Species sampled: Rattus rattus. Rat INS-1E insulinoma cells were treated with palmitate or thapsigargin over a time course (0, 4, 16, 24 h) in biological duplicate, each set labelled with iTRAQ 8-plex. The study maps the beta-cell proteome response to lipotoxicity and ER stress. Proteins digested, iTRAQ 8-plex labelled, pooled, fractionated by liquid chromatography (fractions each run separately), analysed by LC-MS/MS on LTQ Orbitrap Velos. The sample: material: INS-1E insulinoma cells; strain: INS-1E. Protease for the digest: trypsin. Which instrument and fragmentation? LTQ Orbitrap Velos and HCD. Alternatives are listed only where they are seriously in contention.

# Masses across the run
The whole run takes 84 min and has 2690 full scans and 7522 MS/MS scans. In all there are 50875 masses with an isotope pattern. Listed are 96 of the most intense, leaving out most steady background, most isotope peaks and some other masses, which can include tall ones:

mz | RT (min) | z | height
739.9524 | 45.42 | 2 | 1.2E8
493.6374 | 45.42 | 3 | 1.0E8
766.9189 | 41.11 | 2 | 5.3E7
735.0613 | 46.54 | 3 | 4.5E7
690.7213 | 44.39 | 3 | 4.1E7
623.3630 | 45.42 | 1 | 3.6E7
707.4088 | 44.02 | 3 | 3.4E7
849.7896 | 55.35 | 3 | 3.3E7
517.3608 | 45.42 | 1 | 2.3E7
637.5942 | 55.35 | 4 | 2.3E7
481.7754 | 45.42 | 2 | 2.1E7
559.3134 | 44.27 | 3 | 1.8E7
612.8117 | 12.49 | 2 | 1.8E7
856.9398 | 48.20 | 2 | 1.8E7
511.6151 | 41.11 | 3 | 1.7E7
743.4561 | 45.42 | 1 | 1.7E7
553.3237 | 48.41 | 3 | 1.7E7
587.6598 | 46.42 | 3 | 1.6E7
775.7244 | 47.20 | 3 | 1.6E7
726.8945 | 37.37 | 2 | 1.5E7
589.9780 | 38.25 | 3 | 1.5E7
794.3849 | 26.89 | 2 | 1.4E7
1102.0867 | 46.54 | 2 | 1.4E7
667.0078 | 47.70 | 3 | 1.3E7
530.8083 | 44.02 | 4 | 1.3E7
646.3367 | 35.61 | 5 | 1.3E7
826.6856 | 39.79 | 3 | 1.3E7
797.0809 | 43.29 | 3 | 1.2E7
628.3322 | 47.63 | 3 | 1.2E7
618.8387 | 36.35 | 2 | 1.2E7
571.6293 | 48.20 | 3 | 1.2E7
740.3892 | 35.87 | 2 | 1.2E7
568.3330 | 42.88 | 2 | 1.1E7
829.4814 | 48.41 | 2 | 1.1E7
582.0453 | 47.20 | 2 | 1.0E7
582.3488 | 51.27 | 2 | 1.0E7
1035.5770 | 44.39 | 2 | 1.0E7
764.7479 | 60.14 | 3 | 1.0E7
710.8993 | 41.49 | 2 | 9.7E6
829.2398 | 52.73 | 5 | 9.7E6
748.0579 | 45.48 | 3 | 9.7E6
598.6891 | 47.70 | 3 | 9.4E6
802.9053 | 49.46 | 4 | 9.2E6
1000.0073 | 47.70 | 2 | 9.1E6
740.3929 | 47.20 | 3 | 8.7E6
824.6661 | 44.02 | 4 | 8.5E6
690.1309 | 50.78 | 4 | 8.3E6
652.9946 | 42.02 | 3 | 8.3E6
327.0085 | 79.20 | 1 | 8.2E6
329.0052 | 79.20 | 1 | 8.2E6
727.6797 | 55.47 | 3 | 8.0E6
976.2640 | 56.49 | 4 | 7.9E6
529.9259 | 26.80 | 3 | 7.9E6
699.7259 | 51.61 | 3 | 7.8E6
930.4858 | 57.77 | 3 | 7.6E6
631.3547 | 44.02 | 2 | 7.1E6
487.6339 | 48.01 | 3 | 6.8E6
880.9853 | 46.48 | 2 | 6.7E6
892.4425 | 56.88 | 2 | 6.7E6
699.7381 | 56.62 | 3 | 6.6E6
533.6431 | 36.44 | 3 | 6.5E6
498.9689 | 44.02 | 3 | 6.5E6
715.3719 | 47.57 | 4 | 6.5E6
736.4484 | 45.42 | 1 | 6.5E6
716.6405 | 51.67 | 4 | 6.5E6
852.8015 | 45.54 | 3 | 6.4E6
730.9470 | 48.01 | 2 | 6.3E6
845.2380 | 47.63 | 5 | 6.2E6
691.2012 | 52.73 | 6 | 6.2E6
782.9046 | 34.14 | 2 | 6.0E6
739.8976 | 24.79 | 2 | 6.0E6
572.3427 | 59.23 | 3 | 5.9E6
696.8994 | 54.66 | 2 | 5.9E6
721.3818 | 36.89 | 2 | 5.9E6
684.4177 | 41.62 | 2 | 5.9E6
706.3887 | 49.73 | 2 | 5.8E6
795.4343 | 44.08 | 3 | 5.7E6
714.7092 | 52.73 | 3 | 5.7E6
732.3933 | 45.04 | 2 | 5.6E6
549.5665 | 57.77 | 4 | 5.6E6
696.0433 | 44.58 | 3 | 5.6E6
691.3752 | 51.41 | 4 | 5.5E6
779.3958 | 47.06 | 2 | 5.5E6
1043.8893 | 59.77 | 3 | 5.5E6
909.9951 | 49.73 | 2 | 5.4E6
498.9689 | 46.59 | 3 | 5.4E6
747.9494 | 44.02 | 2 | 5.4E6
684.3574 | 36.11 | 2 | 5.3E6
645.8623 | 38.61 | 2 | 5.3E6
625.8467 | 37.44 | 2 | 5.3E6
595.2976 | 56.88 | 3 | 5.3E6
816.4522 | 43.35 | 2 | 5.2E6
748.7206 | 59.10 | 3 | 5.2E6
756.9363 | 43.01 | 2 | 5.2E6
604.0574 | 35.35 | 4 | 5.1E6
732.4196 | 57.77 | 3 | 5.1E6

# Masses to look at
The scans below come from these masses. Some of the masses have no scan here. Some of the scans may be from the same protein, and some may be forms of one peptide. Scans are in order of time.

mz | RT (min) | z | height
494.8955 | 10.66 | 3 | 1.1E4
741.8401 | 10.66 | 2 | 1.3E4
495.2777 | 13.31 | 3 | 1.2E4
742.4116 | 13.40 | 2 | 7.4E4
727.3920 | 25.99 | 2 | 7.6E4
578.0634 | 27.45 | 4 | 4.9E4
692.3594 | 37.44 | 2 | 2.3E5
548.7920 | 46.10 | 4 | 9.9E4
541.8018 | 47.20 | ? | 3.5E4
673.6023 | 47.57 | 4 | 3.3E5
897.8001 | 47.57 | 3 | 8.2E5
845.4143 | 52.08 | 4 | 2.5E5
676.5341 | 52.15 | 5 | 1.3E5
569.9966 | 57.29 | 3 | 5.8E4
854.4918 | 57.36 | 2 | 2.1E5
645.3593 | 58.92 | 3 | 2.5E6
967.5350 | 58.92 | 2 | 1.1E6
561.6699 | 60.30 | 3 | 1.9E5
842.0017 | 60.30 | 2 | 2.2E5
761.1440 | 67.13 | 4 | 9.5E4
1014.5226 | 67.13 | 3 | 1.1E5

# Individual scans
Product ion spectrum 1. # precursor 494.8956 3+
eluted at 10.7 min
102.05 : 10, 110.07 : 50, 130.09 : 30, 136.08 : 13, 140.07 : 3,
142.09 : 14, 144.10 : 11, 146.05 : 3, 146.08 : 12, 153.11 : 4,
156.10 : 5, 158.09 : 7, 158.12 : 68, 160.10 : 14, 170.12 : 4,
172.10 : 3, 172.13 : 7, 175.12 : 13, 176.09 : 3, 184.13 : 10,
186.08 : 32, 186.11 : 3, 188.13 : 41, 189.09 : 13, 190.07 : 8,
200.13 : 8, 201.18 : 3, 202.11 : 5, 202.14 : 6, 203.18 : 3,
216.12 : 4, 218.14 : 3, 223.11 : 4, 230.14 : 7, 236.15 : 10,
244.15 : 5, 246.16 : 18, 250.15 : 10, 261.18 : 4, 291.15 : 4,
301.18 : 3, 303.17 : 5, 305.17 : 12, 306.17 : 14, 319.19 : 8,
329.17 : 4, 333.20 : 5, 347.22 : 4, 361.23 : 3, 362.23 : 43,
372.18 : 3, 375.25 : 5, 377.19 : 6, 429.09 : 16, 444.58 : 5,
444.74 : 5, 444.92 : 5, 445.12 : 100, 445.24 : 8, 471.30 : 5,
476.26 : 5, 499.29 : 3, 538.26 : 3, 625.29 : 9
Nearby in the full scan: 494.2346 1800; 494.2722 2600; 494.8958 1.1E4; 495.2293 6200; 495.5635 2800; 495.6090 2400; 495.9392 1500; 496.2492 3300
Best hit: [+304.2054]-GHEDDSYEAR
Confidence in the match: 0.99
Protein: Activity-dependent neuroprotector homeobox protein (Adnp, Q9JKL8, Rattus norvegicus)
Fragment annotation: immonium E 102.05, immonium H 110.07, immonium Y 136.08, y1-17 158.09, y1 175.12, y2 246.16, b2^2 250.15, b1 362.23, b4^2 372.18, a2 471.30, b2 499.29, y4 538.26, y5 625.29

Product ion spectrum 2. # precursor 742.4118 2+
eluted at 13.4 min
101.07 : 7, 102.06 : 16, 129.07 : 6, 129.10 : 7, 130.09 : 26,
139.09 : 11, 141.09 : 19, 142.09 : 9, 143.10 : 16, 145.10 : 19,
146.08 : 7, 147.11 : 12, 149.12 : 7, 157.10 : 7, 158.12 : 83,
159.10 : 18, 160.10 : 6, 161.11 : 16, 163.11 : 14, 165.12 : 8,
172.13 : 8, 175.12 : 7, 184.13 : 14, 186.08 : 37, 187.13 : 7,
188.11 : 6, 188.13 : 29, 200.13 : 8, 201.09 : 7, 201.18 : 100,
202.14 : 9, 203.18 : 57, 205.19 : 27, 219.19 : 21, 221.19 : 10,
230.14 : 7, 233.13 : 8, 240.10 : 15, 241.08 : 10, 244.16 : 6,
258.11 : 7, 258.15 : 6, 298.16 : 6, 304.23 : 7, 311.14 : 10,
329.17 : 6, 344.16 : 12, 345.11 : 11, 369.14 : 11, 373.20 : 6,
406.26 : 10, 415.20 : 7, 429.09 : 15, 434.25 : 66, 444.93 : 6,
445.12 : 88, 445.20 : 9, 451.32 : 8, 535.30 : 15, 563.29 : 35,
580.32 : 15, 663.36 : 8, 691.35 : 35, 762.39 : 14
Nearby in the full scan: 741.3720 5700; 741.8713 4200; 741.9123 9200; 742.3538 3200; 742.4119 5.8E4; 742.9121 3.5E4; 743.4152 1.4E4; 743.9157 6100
Best hit: [+304.2054]-EEQAAAEK[+304.2054]
Confidence in the match: 0.99
Protein: Small ribosomal subunit protein uS2 (Rpsa, P38983, Rattus norvegicus)
Fragment annotation: immonium Q 101.07, immonium E 102.06, a1 406.26, b1 434.25, y1 451.32, a2 535.30, b2 563.29, a3 663.36, b3 691.35, b4 762.39

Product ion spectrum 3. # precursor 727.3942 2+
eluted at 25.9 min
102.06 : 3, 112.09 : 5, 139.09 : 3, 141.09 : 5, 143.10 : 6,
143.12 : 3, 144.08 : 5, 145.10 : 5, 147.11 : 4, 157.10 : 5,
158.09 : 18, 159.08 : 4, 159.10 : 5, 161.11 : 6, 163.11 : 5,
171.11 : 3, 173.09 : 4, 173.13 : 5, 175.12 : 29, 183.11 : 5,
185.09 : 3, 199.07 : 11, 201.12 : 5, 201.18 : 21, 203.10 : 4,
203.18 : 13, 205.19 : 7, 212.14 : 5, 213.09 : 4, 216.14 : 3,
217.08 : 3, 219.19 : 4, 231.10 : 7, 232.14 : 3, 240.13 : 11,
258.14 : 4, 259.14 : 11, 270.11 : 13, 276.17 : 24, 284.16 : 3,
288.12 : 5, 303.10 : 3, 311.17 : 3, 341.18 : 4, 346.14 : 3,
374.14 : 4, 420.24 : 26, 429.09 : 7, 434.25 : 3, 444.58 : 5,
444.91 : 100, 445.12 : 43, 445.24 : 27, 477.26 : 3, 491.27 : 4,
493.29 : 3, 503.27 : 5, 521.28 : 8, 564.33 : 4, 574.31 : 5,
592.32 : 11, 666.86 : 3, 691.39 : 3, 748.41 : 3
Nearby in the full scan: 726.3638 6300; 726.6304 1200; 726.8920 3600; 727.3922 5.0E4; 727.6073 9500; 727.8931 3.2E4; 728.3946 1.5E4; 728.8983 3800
Best hit: [+304.2054]-DTAVGTVTETR
Confidence in the match: 0.99
Protein: KN motif and ankyrin repeat domains 1 (Kank1, A0A8I6GML0, Rattus norvegicus)
Fragment annotation: immonium E 102.06, immonium R-17 112.09, y1-17 158.09, y1 175.12, internal VGT-18 240.13, internal VGT 258.14, y2-17 259.14, y2 276.17, b1 420.24, a2 493.29, b2-18 503.27, b2 521.28, a3 564.33, b3-18 574.31, b3 592.32, b4 691.39, b5 748.41

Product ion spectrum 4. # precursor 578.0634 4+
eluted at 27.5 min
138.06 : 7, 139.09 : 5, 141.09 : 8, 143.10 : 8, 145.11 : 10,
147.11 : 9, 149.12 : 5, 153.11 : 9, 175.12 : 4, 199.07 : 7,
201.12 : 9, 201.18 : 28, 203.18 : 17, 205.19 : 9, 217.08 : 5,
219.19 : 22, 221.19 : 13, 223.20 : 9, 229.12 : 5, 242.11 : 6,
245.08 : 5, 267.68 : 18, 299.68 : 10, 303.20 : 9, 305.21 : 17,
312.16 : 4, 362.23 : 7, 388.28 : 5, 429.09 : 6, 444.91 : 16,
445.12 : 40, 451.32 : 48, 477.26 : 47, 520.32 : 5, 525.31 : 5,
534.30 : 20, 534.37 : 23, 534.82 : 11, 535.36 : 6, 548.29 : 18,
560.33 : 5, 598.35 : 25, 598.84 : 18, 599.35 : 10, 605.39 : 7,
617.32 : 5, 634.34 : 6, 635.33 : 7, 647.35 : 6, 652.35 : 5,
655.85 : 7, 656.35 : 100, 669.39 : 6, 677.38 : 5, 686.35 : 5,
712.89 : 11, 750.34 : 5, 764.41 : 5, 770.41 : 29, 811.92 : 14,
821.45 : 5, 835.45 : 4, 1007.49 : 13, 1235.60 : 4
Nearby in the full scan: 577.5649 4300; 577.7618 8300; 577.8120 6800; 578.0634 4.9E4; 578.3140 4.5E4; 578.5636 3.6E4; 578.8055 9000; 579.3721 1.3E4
Best hit: [+304.2054]-GDASK[+304.2054]EDIDTAM[+15.9949]K[+304.2054]
Confidence in the match: 0.99
Protein: Hydroxyacyl-coenzyme A dehydrogenase, mitochondrial (Hadh, Q9WVK7, Rattus norvegicus)
Fragment annotation: internal DT-18 199.07, internal DI-28 201.12, internal DT 217.08, internal DI 229.12, internal ED 245.08, y2-64^2 267.68, y2^2 299.68, tag ion 305.21, b1 362.23, y1 451.32, b2 477.26, b5-18^2 525.31, b3 548.29, y2 598.35, b6^2 598.84, b6^2 iso1 599.35, y3-64 605.39, b4-18 617.32, b4 635.33, b7-18^2 647.35, y3-17 652.35, b7^2 656.35, y3 669.39, internal K[+304.2054]ED 677.38, b8^2 712.89, internal SK[+304.2054]ED 764.41, b9^2 770.41, b10-18^2 811.92, y5-64 821.45

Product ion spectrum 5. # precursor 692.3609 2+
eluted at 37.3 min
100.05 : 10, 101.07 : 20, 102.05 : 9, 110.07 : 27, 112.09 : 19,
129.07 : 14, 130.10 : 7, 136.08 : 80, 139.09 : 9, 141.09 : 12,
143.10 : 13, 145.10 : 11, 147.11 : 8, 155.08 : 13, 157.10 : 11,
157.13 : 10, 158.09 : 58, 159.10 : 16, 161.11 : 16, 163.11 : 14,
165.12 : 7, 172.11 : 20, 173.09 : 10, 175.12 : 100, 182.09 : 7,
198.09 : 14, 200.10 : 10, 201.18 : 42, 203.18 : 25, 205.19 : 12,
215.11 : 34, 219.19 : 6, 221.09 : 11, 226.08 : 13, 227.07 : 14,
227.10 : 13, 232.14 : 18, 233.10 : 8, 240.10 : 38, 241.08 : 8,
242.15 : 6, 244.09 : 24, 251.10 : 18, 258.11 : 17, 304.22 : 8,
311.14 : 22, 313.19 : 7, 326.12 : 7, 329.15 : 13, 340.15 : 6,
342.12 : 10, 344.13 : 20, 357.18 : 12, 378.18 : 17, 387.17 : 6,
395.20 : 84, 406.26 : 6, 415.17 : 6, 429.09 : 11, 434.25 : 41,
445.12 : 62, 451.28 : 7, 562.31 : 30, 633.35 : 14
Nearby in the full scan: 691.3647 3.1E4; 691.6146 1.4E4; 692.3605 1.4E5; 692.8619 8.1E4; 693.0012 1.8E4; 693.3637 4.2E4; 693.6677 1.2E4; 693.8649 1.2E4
Best hit: [+304.2054]-EQALQDYGR
Confidence in the match: 0.99
Protein: Bridging integrator 3 (Bin3, Q68FW8, Rattus norvegicus)
Fragment annotation: immonium Q 101.07, immonium E 102.05, immonium R-17 112.09, immonium Y 136.08, y1-17 158.09, internal QA-28 172.11, y1 175.12, internal QA 200.10, y2-17 215.11, internal YG 221.09, y2 232.14, internal LQ 242.15, internal QD 244.09, y5-17^2 311.14, internal QAL 313.19, internal LQD 357.18, y3-17 378.18, y3 395.20, a1 406.26, b1 434.25, b2 562.31, b3 633.35

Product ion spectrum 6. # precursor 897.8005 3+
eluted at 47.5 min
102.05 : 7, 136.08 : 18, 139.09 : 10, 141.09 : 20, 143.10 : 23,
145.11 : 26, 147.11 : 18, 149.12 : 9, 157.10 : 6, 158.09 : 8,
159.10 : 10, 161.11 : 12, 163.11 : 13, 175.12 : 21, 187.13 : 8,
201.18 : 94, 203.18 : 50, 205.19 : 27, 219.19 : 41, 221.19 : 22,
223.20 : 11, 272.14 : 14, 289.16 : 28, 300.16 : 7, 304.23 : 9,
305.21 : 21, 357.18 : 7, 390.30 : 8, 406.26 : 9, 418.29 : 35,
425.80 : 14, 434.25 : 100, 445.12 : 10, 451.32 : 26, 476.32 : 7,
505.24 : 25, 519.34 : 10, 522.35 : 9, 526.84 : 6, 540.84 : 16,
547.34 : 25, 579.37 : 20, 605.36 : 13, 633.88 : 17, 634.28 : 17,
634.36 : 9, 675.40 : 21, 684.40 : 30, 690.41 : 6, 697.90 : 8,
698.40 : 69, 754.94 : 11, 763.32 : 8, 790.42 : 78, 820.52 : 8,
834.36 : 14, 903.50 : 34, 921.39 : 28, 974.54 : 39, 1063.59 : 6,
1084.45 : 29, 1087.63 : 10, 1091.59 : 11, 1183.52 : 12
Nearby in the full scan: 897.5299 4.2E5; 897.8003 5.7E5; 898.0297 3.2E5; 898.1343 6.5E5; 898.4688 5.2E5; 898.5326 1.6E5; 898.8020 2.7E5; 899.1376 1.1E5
Best hit: [+304.2054]-LK[+304.2054]TEEGEIVYSAEESENR
Confidence in the match: 0.99
Protein: Heterogeneous nuclear ribonucleoprotein L-like (Hnrnpll, A0ABK0M262, Rattus norvegicus)
Fragment annotation: immonium E 102.05, immonium Y 136.08, y1-17 158.09, y1 175.12, y2-17 272.14, y2 289.16, internal GEI 300.16, tag ion 305.21, a1 390.30, b1 418.29, b2^2 425.80, b3^2 476.32, y4 505.24, b4^2 540.84, b5^2 605.36, b6^2 633.88, y5 634.28, b7^2 698.40, b8^2 754.94, y6 763.32, y7 834.36, y8 921.39, y9 1084.45, y10 1183.52
Likely interfering peptide: [+304.2054]-ELQDLALQGAK[+304.2054]/2 at m/z 897.53, with y1 451.32, y2 522.35, b2 547.34, y3 579.37, b3 675.40, b4 790.42, y5 820.52, b5 903.50, b6 974.54, b7 1087.63

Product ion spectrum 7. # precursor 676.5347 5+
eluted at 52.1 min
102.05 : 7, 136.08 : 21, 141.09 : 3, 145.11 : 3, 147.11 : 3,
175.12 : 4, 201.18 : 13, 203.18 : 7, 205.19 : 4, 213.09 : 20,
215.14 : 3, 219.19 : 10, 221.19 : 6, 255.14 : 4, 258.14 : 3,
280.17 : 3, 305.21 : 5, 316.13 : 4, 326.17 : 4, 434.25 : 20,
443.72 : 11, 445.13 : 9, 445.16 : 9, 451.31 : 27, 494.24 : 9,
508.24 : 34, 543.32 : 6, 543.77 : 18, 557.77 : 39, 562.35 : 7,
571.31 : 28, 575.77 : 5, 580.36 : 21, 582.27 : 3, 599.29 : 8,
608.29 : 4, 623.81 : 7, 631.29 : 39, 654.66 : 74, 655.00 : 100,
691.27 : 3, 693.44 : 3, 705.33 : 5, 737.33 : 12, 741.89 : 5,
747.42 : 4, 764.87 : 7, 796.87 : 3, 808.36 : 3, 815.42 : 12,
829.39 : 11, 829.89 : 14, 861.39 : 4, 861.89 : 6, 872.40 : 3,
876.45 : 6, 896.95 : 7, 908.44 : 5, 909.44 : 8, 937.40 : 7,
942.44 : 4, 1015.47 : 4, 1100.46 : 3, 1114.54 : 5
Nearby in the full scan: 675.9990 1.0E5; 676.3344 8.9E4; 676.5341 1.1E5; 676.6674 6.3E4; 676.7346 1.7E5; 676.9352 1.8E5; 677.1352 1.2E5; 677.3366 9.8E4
Best hit: [+304.2054]-EHPW[+31.9898]EVM[+15.9949]PDLYFYRDPEEIEK[+304.2054]
Confidence in the match: 0.85
Other candidates: other, probability 0.15
Protein: Small ribosomal subunit protein uS2 (Rpsa, P38983, Rattus norvegicus)
Fragment annotation: immonium E 102.05, immonium Y 136.08, internal PD 213.09, tag ion 305.21, internal PW[+31.9898] 316.13, internal PDL 326.17, b1 434.25, b4^2 443.72, y1 451.31, b5^2 508.24, a2 543.32, b6^2 557.77, y2-18 562.35, b2 571.31, y2 580.36, internal FYRD 582.27, b7^2 631.29, internal PW[+31.9898]EVM[+15.9949] 691.27, y3 693.44, b9^2 737.33, y9^2 741.89, y10^2 815.42, y11^2 896.95, b5 1015.47, b6 1114.54

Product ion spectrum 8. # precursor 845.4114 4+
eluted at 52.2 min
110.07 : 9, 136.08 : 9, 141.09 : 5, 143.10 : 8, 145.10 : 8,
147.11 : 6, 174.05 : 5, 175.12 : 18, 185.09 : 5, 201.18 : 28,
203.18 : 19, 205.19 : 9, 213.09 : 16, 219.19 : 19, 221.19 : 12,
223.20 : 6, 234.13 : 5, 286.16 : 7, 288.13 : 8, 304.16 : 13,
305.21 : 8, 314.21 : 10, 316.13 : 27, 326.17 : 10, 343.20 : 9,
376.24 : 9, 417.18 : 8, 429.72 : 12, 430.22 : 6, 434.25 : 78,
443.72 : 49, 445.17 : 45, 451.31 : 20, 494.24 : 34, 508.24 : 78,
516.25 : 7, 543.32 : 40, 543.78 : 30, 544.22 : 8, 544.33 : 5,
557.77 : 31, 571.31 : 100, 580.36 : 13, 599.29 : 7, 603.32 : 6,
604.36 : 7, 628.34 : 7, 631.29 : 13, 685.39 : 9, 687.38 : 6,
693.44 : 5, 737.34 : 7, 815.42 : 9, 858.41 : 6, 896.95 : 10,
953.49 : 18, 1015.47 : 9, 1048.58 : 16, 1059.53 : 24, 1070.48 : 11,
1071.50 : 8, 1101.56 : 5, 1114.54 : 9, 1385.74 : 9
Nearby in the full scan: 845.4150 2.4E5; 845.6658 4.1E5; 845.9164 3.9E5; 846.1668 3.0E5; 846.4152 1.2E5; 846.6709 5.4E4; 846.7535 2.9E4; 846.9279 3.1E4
The same neutral mass as scan 7, at another charge and at about the same time. Recurring here: scan 7's b6^2, b7^2, b9^2, y1, y2, y3, y10^2 and y11^2.
Best hit: [+304.2054]-EHPW[+31.9898]EVM[+15.9949]PDLYFYRDPEEIEK[+304.2054]
Confidence in the match: 0.85
Other candidates: other, probability 0.15
Protein: Small ribosomal subunit protein uS2 (Rpsa, P38983, Rattus norvegicus)
Fragment annotation: immonium H 110.07, immonium Y 136.08, internal PD-28 185.09, internal PD 213.09, b2^2 286.16, internal PW[+31.9898]-28 288.13, tag ion 305.21, internal PW[+31.9898] 316.13, internal PDL 326.17, b1 434.25, b4^2 443.72, internal PW[+31.9898]E 445.17, y1 451.31, b5^2 508.24, a2 543.32, a2 iso1 544.33, b6^2 557.77, b2 571.31, y2 580.36, b7^2 631.29, y3 693.44, b9^2 737.34, y10^2 815.42, y11^2 896.95, y12^2 953.49, b5 1015.47, y6 1048.58, y14^2 1059.53, b6 1114.54

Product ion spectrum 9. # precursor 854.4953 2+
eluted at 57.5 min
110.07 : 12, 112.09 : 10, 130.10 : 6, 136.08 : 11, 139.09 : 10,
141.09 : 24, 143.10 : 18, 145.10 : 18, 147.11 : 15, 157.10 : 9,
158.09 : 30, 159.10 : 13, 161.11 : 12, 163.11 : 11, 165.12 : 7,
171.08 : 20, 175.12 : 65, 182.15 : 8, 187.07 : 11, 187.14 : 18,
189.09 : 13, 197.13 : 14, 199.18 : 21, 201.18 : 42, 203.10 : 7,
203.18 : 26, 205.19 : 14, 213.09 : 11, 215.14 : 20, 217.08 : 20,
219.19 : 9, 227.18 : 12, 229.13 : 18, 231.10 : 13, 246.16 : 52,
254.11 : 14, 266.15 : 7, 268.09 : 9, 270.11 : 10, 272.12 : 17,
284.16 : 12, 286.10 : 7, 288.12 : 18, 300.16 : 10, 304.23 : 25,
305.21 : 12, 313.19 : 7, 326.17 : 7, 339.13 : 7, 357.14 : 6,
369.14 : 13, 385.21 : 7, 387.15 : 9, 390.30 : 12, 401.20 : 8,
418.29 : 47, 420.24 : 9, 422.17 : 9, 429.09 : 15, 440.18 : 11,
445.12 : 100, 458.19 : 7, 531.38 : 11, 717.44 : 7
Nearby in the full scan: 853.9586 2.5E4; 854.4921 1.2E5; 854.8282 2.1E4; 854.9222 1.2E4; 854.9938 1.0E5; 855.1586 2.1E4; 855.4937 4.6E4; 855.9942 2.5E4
Best hit: [+304.2054]-LIADTSTIITEAR
Confidence in the match: 0.90
Protein: MTCL family member 3 (Mtcl3, A0ABK0L8H3, Rattus norvegicus)
Fragment annotation: immonium R-17 112.09, y1-17 158.09, y1 175.12, y2-17 229.13, y2 246.16, internal ADT-18 270.11, internal ADT 288.12, internal IAD 300.16, tag ion 305.21, a1 390.30, internal IADT 401.20, b1 418.29, b2 531.38, b4 717.44

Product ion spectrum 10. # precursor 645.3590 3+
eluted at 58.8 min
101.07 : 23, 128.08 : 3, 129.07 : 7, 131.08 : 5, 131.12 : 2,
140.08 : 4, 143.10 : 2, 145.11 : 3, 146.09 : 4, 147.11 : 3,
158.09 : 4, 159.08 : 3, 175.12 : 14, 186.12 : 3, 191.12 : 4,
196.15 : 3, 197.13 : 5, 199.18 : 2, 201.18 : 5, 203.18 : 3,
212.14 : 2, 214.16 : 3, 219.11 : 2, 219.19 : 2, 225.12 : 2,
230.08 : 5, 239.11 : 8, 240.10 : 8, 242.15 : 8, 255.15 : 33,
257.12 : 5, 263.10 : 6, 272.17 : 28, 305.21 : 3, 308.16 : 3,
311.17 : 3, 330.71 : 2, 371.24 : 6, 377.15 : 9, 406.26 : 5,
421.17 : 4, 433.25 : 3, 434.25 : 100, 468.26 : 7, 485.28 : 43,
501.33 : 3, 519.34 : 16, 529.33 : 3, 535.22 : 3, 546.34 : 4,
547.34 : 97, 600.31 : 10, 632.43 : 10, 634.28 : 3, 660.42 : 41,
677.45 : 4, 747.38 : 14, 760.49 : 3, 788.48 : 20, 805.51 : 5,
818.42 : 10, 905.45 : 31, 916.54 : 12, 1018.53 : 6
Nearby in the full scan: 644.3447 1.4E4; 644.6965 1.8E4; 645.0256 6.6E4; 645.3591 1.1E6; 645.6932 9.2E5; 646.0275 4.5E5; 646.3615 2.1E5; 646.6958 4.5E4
Best hit: [+304.2054]-ELLQQISAFDNVPR
Confidence in the match: 0.99
Protein: Cell growth-regulating nucleolar protein (Lyar, Q6AYK5, Rattus norvegicus)
Fragment annotation: immonium Q 101.07, internal SA-28 131.08, y1-17 158.09, internal SA 159.08, y1 175.12, y3^2 186.12, internal AF-28 191.12, internal VP 197.13, internal LQ-28 214.16, internal AF 219.11, internal DN 230.08, internal LQ 242.15, y2-17 255.15, internal QQ 257.12, internal FD 263.10, y2 272.17, tag ion 305.21, internal NVP 311.17, y3 371.24, internal FDN 377.15, a1 406.26, internal SAFD 421.17, b1 434.25, y4-17 468.26, y4 485.28, a2 519.34, b2-18 529.33, b2 547.34, y5 600.31, a3 632.43, b3 660.42, y6 747.38, a4 760.49, b4 788.48, y7 818.42, y8 905.45, b5 916.54, y9 1018.53

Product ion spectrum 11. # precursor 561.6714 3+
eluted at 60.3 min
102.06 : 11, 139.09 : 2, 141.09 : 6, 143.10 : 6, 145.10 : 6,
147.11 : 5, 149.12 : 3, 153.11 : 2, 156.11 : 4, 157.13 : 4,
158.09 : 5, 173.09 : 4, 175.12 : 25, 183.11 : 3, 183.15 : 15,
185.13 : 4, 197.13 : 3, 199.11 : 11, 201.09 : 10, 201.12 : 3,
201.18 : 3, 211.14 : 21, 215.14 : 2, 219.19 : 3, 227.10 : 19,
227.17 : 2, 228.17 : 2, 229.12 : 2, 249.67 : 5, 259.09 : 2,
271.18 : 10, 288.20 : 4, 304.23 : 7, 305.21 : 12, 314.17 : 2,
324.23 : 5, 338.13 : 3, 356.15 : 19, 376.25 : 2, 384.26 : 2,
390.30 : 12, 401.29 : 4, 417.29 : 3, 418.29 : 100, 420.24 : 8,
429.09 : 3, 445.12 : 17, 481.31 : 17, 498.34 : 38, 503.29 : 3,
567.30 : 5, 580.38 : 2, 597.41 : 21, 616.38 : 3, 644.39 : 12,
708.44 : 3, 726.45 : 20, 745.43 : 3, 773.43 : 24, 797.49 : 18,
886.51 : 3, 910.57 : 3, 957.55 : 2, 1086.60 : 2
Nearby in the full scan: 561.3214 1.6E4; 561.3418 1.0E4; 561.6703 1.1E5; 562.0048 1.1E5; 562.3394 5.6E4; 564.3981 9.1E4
Best hit: [+304.2054]-LPEELAEVPLIR
Confidence in the match: 0.99
Protein: Leucine rich repeats and calponin homology domain containing 3 (Lrch3, D3ZWD1, Rattus norvegicus)
Fragment annotation: immonium E 102.06, internal LA-28 157.13, y1-17 158.09, internal AE-28 173.09, y1 175.12, internal PL-28 183.15, internal LA 185.13, internal VP 197.13, internal PE-28 199.11, internal AE 201.09, internal EV-28 201.12, internal PL 211.14, internal PE 227.10, internal LI 227.17, internal EV 229.12, y4^2 249.67, internal EE 259.09, y2-17 271.18, y2 288.20, tag ion 305.21, internal ELA 314.17, internal PLI 324.23, internal PEE-18 338.13, internal PEE 356.15, y3-17 384.26, a1 390.30, y3 401.29, b1 418.29, y4-17 481.31, y4 498.34, y5-17 580.38, y5 597.41, b3 644.39, y6-18 708.44, y6 726.45, a4 745.43, b4 773.43, y7 797.49, b5 886.51, y8 910.57, b6 957.55, b7 1086.60

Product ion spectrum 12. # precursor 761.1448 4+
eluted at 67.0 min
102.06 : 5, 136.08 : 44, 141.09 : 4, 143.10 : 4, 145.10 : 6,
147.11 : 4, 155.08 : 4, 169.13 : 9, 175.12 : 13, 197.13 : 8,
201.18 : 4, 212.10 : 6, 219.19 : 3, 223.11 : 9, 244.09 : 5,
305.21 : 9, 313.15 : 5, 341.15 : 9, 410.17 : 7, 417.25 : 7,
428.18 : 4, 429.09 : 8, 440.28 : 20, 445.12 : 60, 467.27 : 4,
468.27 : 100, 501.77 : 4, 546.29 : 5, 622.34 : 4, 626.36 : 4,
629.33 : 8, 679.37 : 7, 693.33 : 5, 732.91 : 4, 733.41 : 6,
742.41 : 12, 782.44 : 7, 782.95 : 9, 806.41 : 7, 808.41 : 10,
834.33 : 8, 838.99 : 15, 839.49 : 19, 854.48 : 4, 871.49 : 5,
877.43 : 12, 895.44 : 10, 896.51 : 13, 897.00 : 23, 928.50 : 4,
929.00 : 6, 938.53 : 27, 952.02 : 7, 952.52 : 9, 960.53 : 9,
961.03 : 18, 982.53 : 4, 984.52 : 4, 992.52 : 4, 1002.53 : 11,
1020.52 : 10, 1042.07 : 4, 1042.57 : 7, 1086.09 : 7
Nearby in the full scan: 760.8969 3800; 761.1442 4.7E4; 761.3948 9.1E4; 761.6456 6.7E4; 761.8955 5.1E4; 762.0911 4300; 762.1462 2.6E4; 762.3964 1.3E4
Best hit: [+304.2054]-YPGGESYQDLVQRLEPVIM[+15.9949]ELER
Confidence in the match: 0.99
Protein: 6-phosphofructo-2-kinase/fructose-2,6-bisphosphatase 2 (Pfkfb2, Q9JJH5, Rattus norvegicus)
Fragment annotation: immonium E 102.06, immonium Y 136.08, internal PG 155.08, internal PV-28 169.13, y1 175.12, internal PV 197.13, internal PGG 212.10, internal QD 244.09, tag ion 305.21, internal PGGE 341.15, y3 417.25, internal PGGES 428.18, a1 440.28, b1 468.27, y8^2 501.77, y4 546.29, b3 622.34, y5-64 629.33, b4 679.37, y5 693.33, y6-64 742.41, y6 806.41, b5 808.41, b6-18 877.43, b6 895.44, y15-64^2 896.51, y15-64^2 iso1 897.00, y15^2 928.50, y15^2 iso1 929.00, y8-64 938.53, y16-64^2 960.53, y16-64^2 iso1 961.03, y8-18 984.52, y16^2 992.52, y8 1002.53, b15^2 1020.52

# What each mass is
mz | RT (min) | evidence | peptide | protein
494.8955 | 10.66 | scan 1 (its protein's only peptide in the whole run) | [+304.2054]-GHEDDSYEAR | Adnp (rests on one peptide)
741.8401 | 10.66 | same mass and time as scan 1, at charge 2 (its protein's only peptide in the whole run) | [+304.2054]-GHEDDSYEAR | Adnp (rests on one peptide)
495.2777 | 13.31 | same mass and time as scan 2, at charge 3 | [+304.2054]-EEQAAAEK[+304.2054] | Rpsa
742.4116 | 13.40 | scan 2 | [+304.2054]-EEQAAAEK[+304.2054] | Rpsa
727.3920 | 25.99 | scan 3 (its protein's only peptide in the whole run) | [+304.2054]-DTAVGTVTETR | Kank1 (rests on one peptide)
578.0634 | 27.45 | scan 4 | [+304.2054]-GDASK[+304.2054]EDIDTAM[+15.9949]K[+304.2054] | Hadh
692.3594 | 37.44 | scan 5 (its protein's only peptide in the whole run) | [+304.2054]-EQALQDYGR | Bin3 (rests on one peptide)
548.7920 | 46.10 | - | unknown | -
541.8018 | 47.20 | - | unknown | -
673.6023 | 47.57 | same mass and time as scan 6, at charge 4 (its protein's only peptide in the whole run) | [+304.2054]-LK[+304.2054]TEEGEIVYSAEESENR | Hnrnpll (rests on one peptide)
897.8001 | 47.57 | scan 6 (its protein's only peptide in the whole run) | [+304.2054]-LK[+304.2054]TEEGEIVYSAEESENR | Hnrnpll (rests on one peptide)
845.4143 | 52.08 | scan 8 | [+304.2054]-EHPW[+31.9898]EVM[+15.9949]PDLYFYRDPEEIEK[+304.2054] | Rpsa
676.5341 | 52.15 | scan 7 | [+304.2054]-EHPW[+31.9898]EVM[+15.9949]PDLYFYRDPEEIEK[+304.2054] | Rpsa
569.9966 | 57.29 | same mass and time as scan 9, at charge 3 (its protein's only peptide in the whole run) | [+304.2054]-LIADTSTIITEAR | Mtcl3 (rests on one peptide)
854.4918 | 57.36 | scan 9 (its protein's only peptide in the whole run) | [+304.2054]-LIADTSTIITEAR | Mtcl3 (rests on one peptide)
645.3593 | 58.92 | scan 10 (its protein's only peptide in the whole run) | [+304.2054]-ELLQQISAFDNVPR | Lyar (rests on one peptide)
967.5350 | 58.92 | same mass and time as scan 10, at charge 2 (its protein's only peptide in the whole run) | [+304.2054]-ELLQQISAFDNVPR | Lyar (rests on one peptide)
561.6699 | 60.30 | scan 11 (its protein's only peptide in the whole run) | [+304.2054]-LPEELAEVPLIR | Lrch3 (rests on one peptide)
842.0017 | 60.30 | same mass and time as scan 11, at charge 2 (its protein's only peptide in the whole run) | [+304.2054]-LPEELAEVPLIR | Lrch3 (rests on one peptide)
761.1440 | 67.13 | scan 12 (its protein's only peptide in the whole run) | [+304.2054]-YPGGESYQDLVQRLEPVIM[+15.9949]ELER | Pfkfb2 (rests on one peptide)
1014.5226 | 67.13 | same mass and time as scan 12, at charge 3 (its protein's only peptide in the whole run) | [+304.2054]-YPGGESYQDLVQRLEPVIM[+15.9949]ELER | Pfkfb2 (rests on one peptide)

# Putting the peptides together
- Scans 2, 7 and 8: 2 peptides of Small ribosomal subunit protein uS2 (Rpsa, P38983, Rattus norvegicus). These scans cover residues 192-220 of its 295 residues.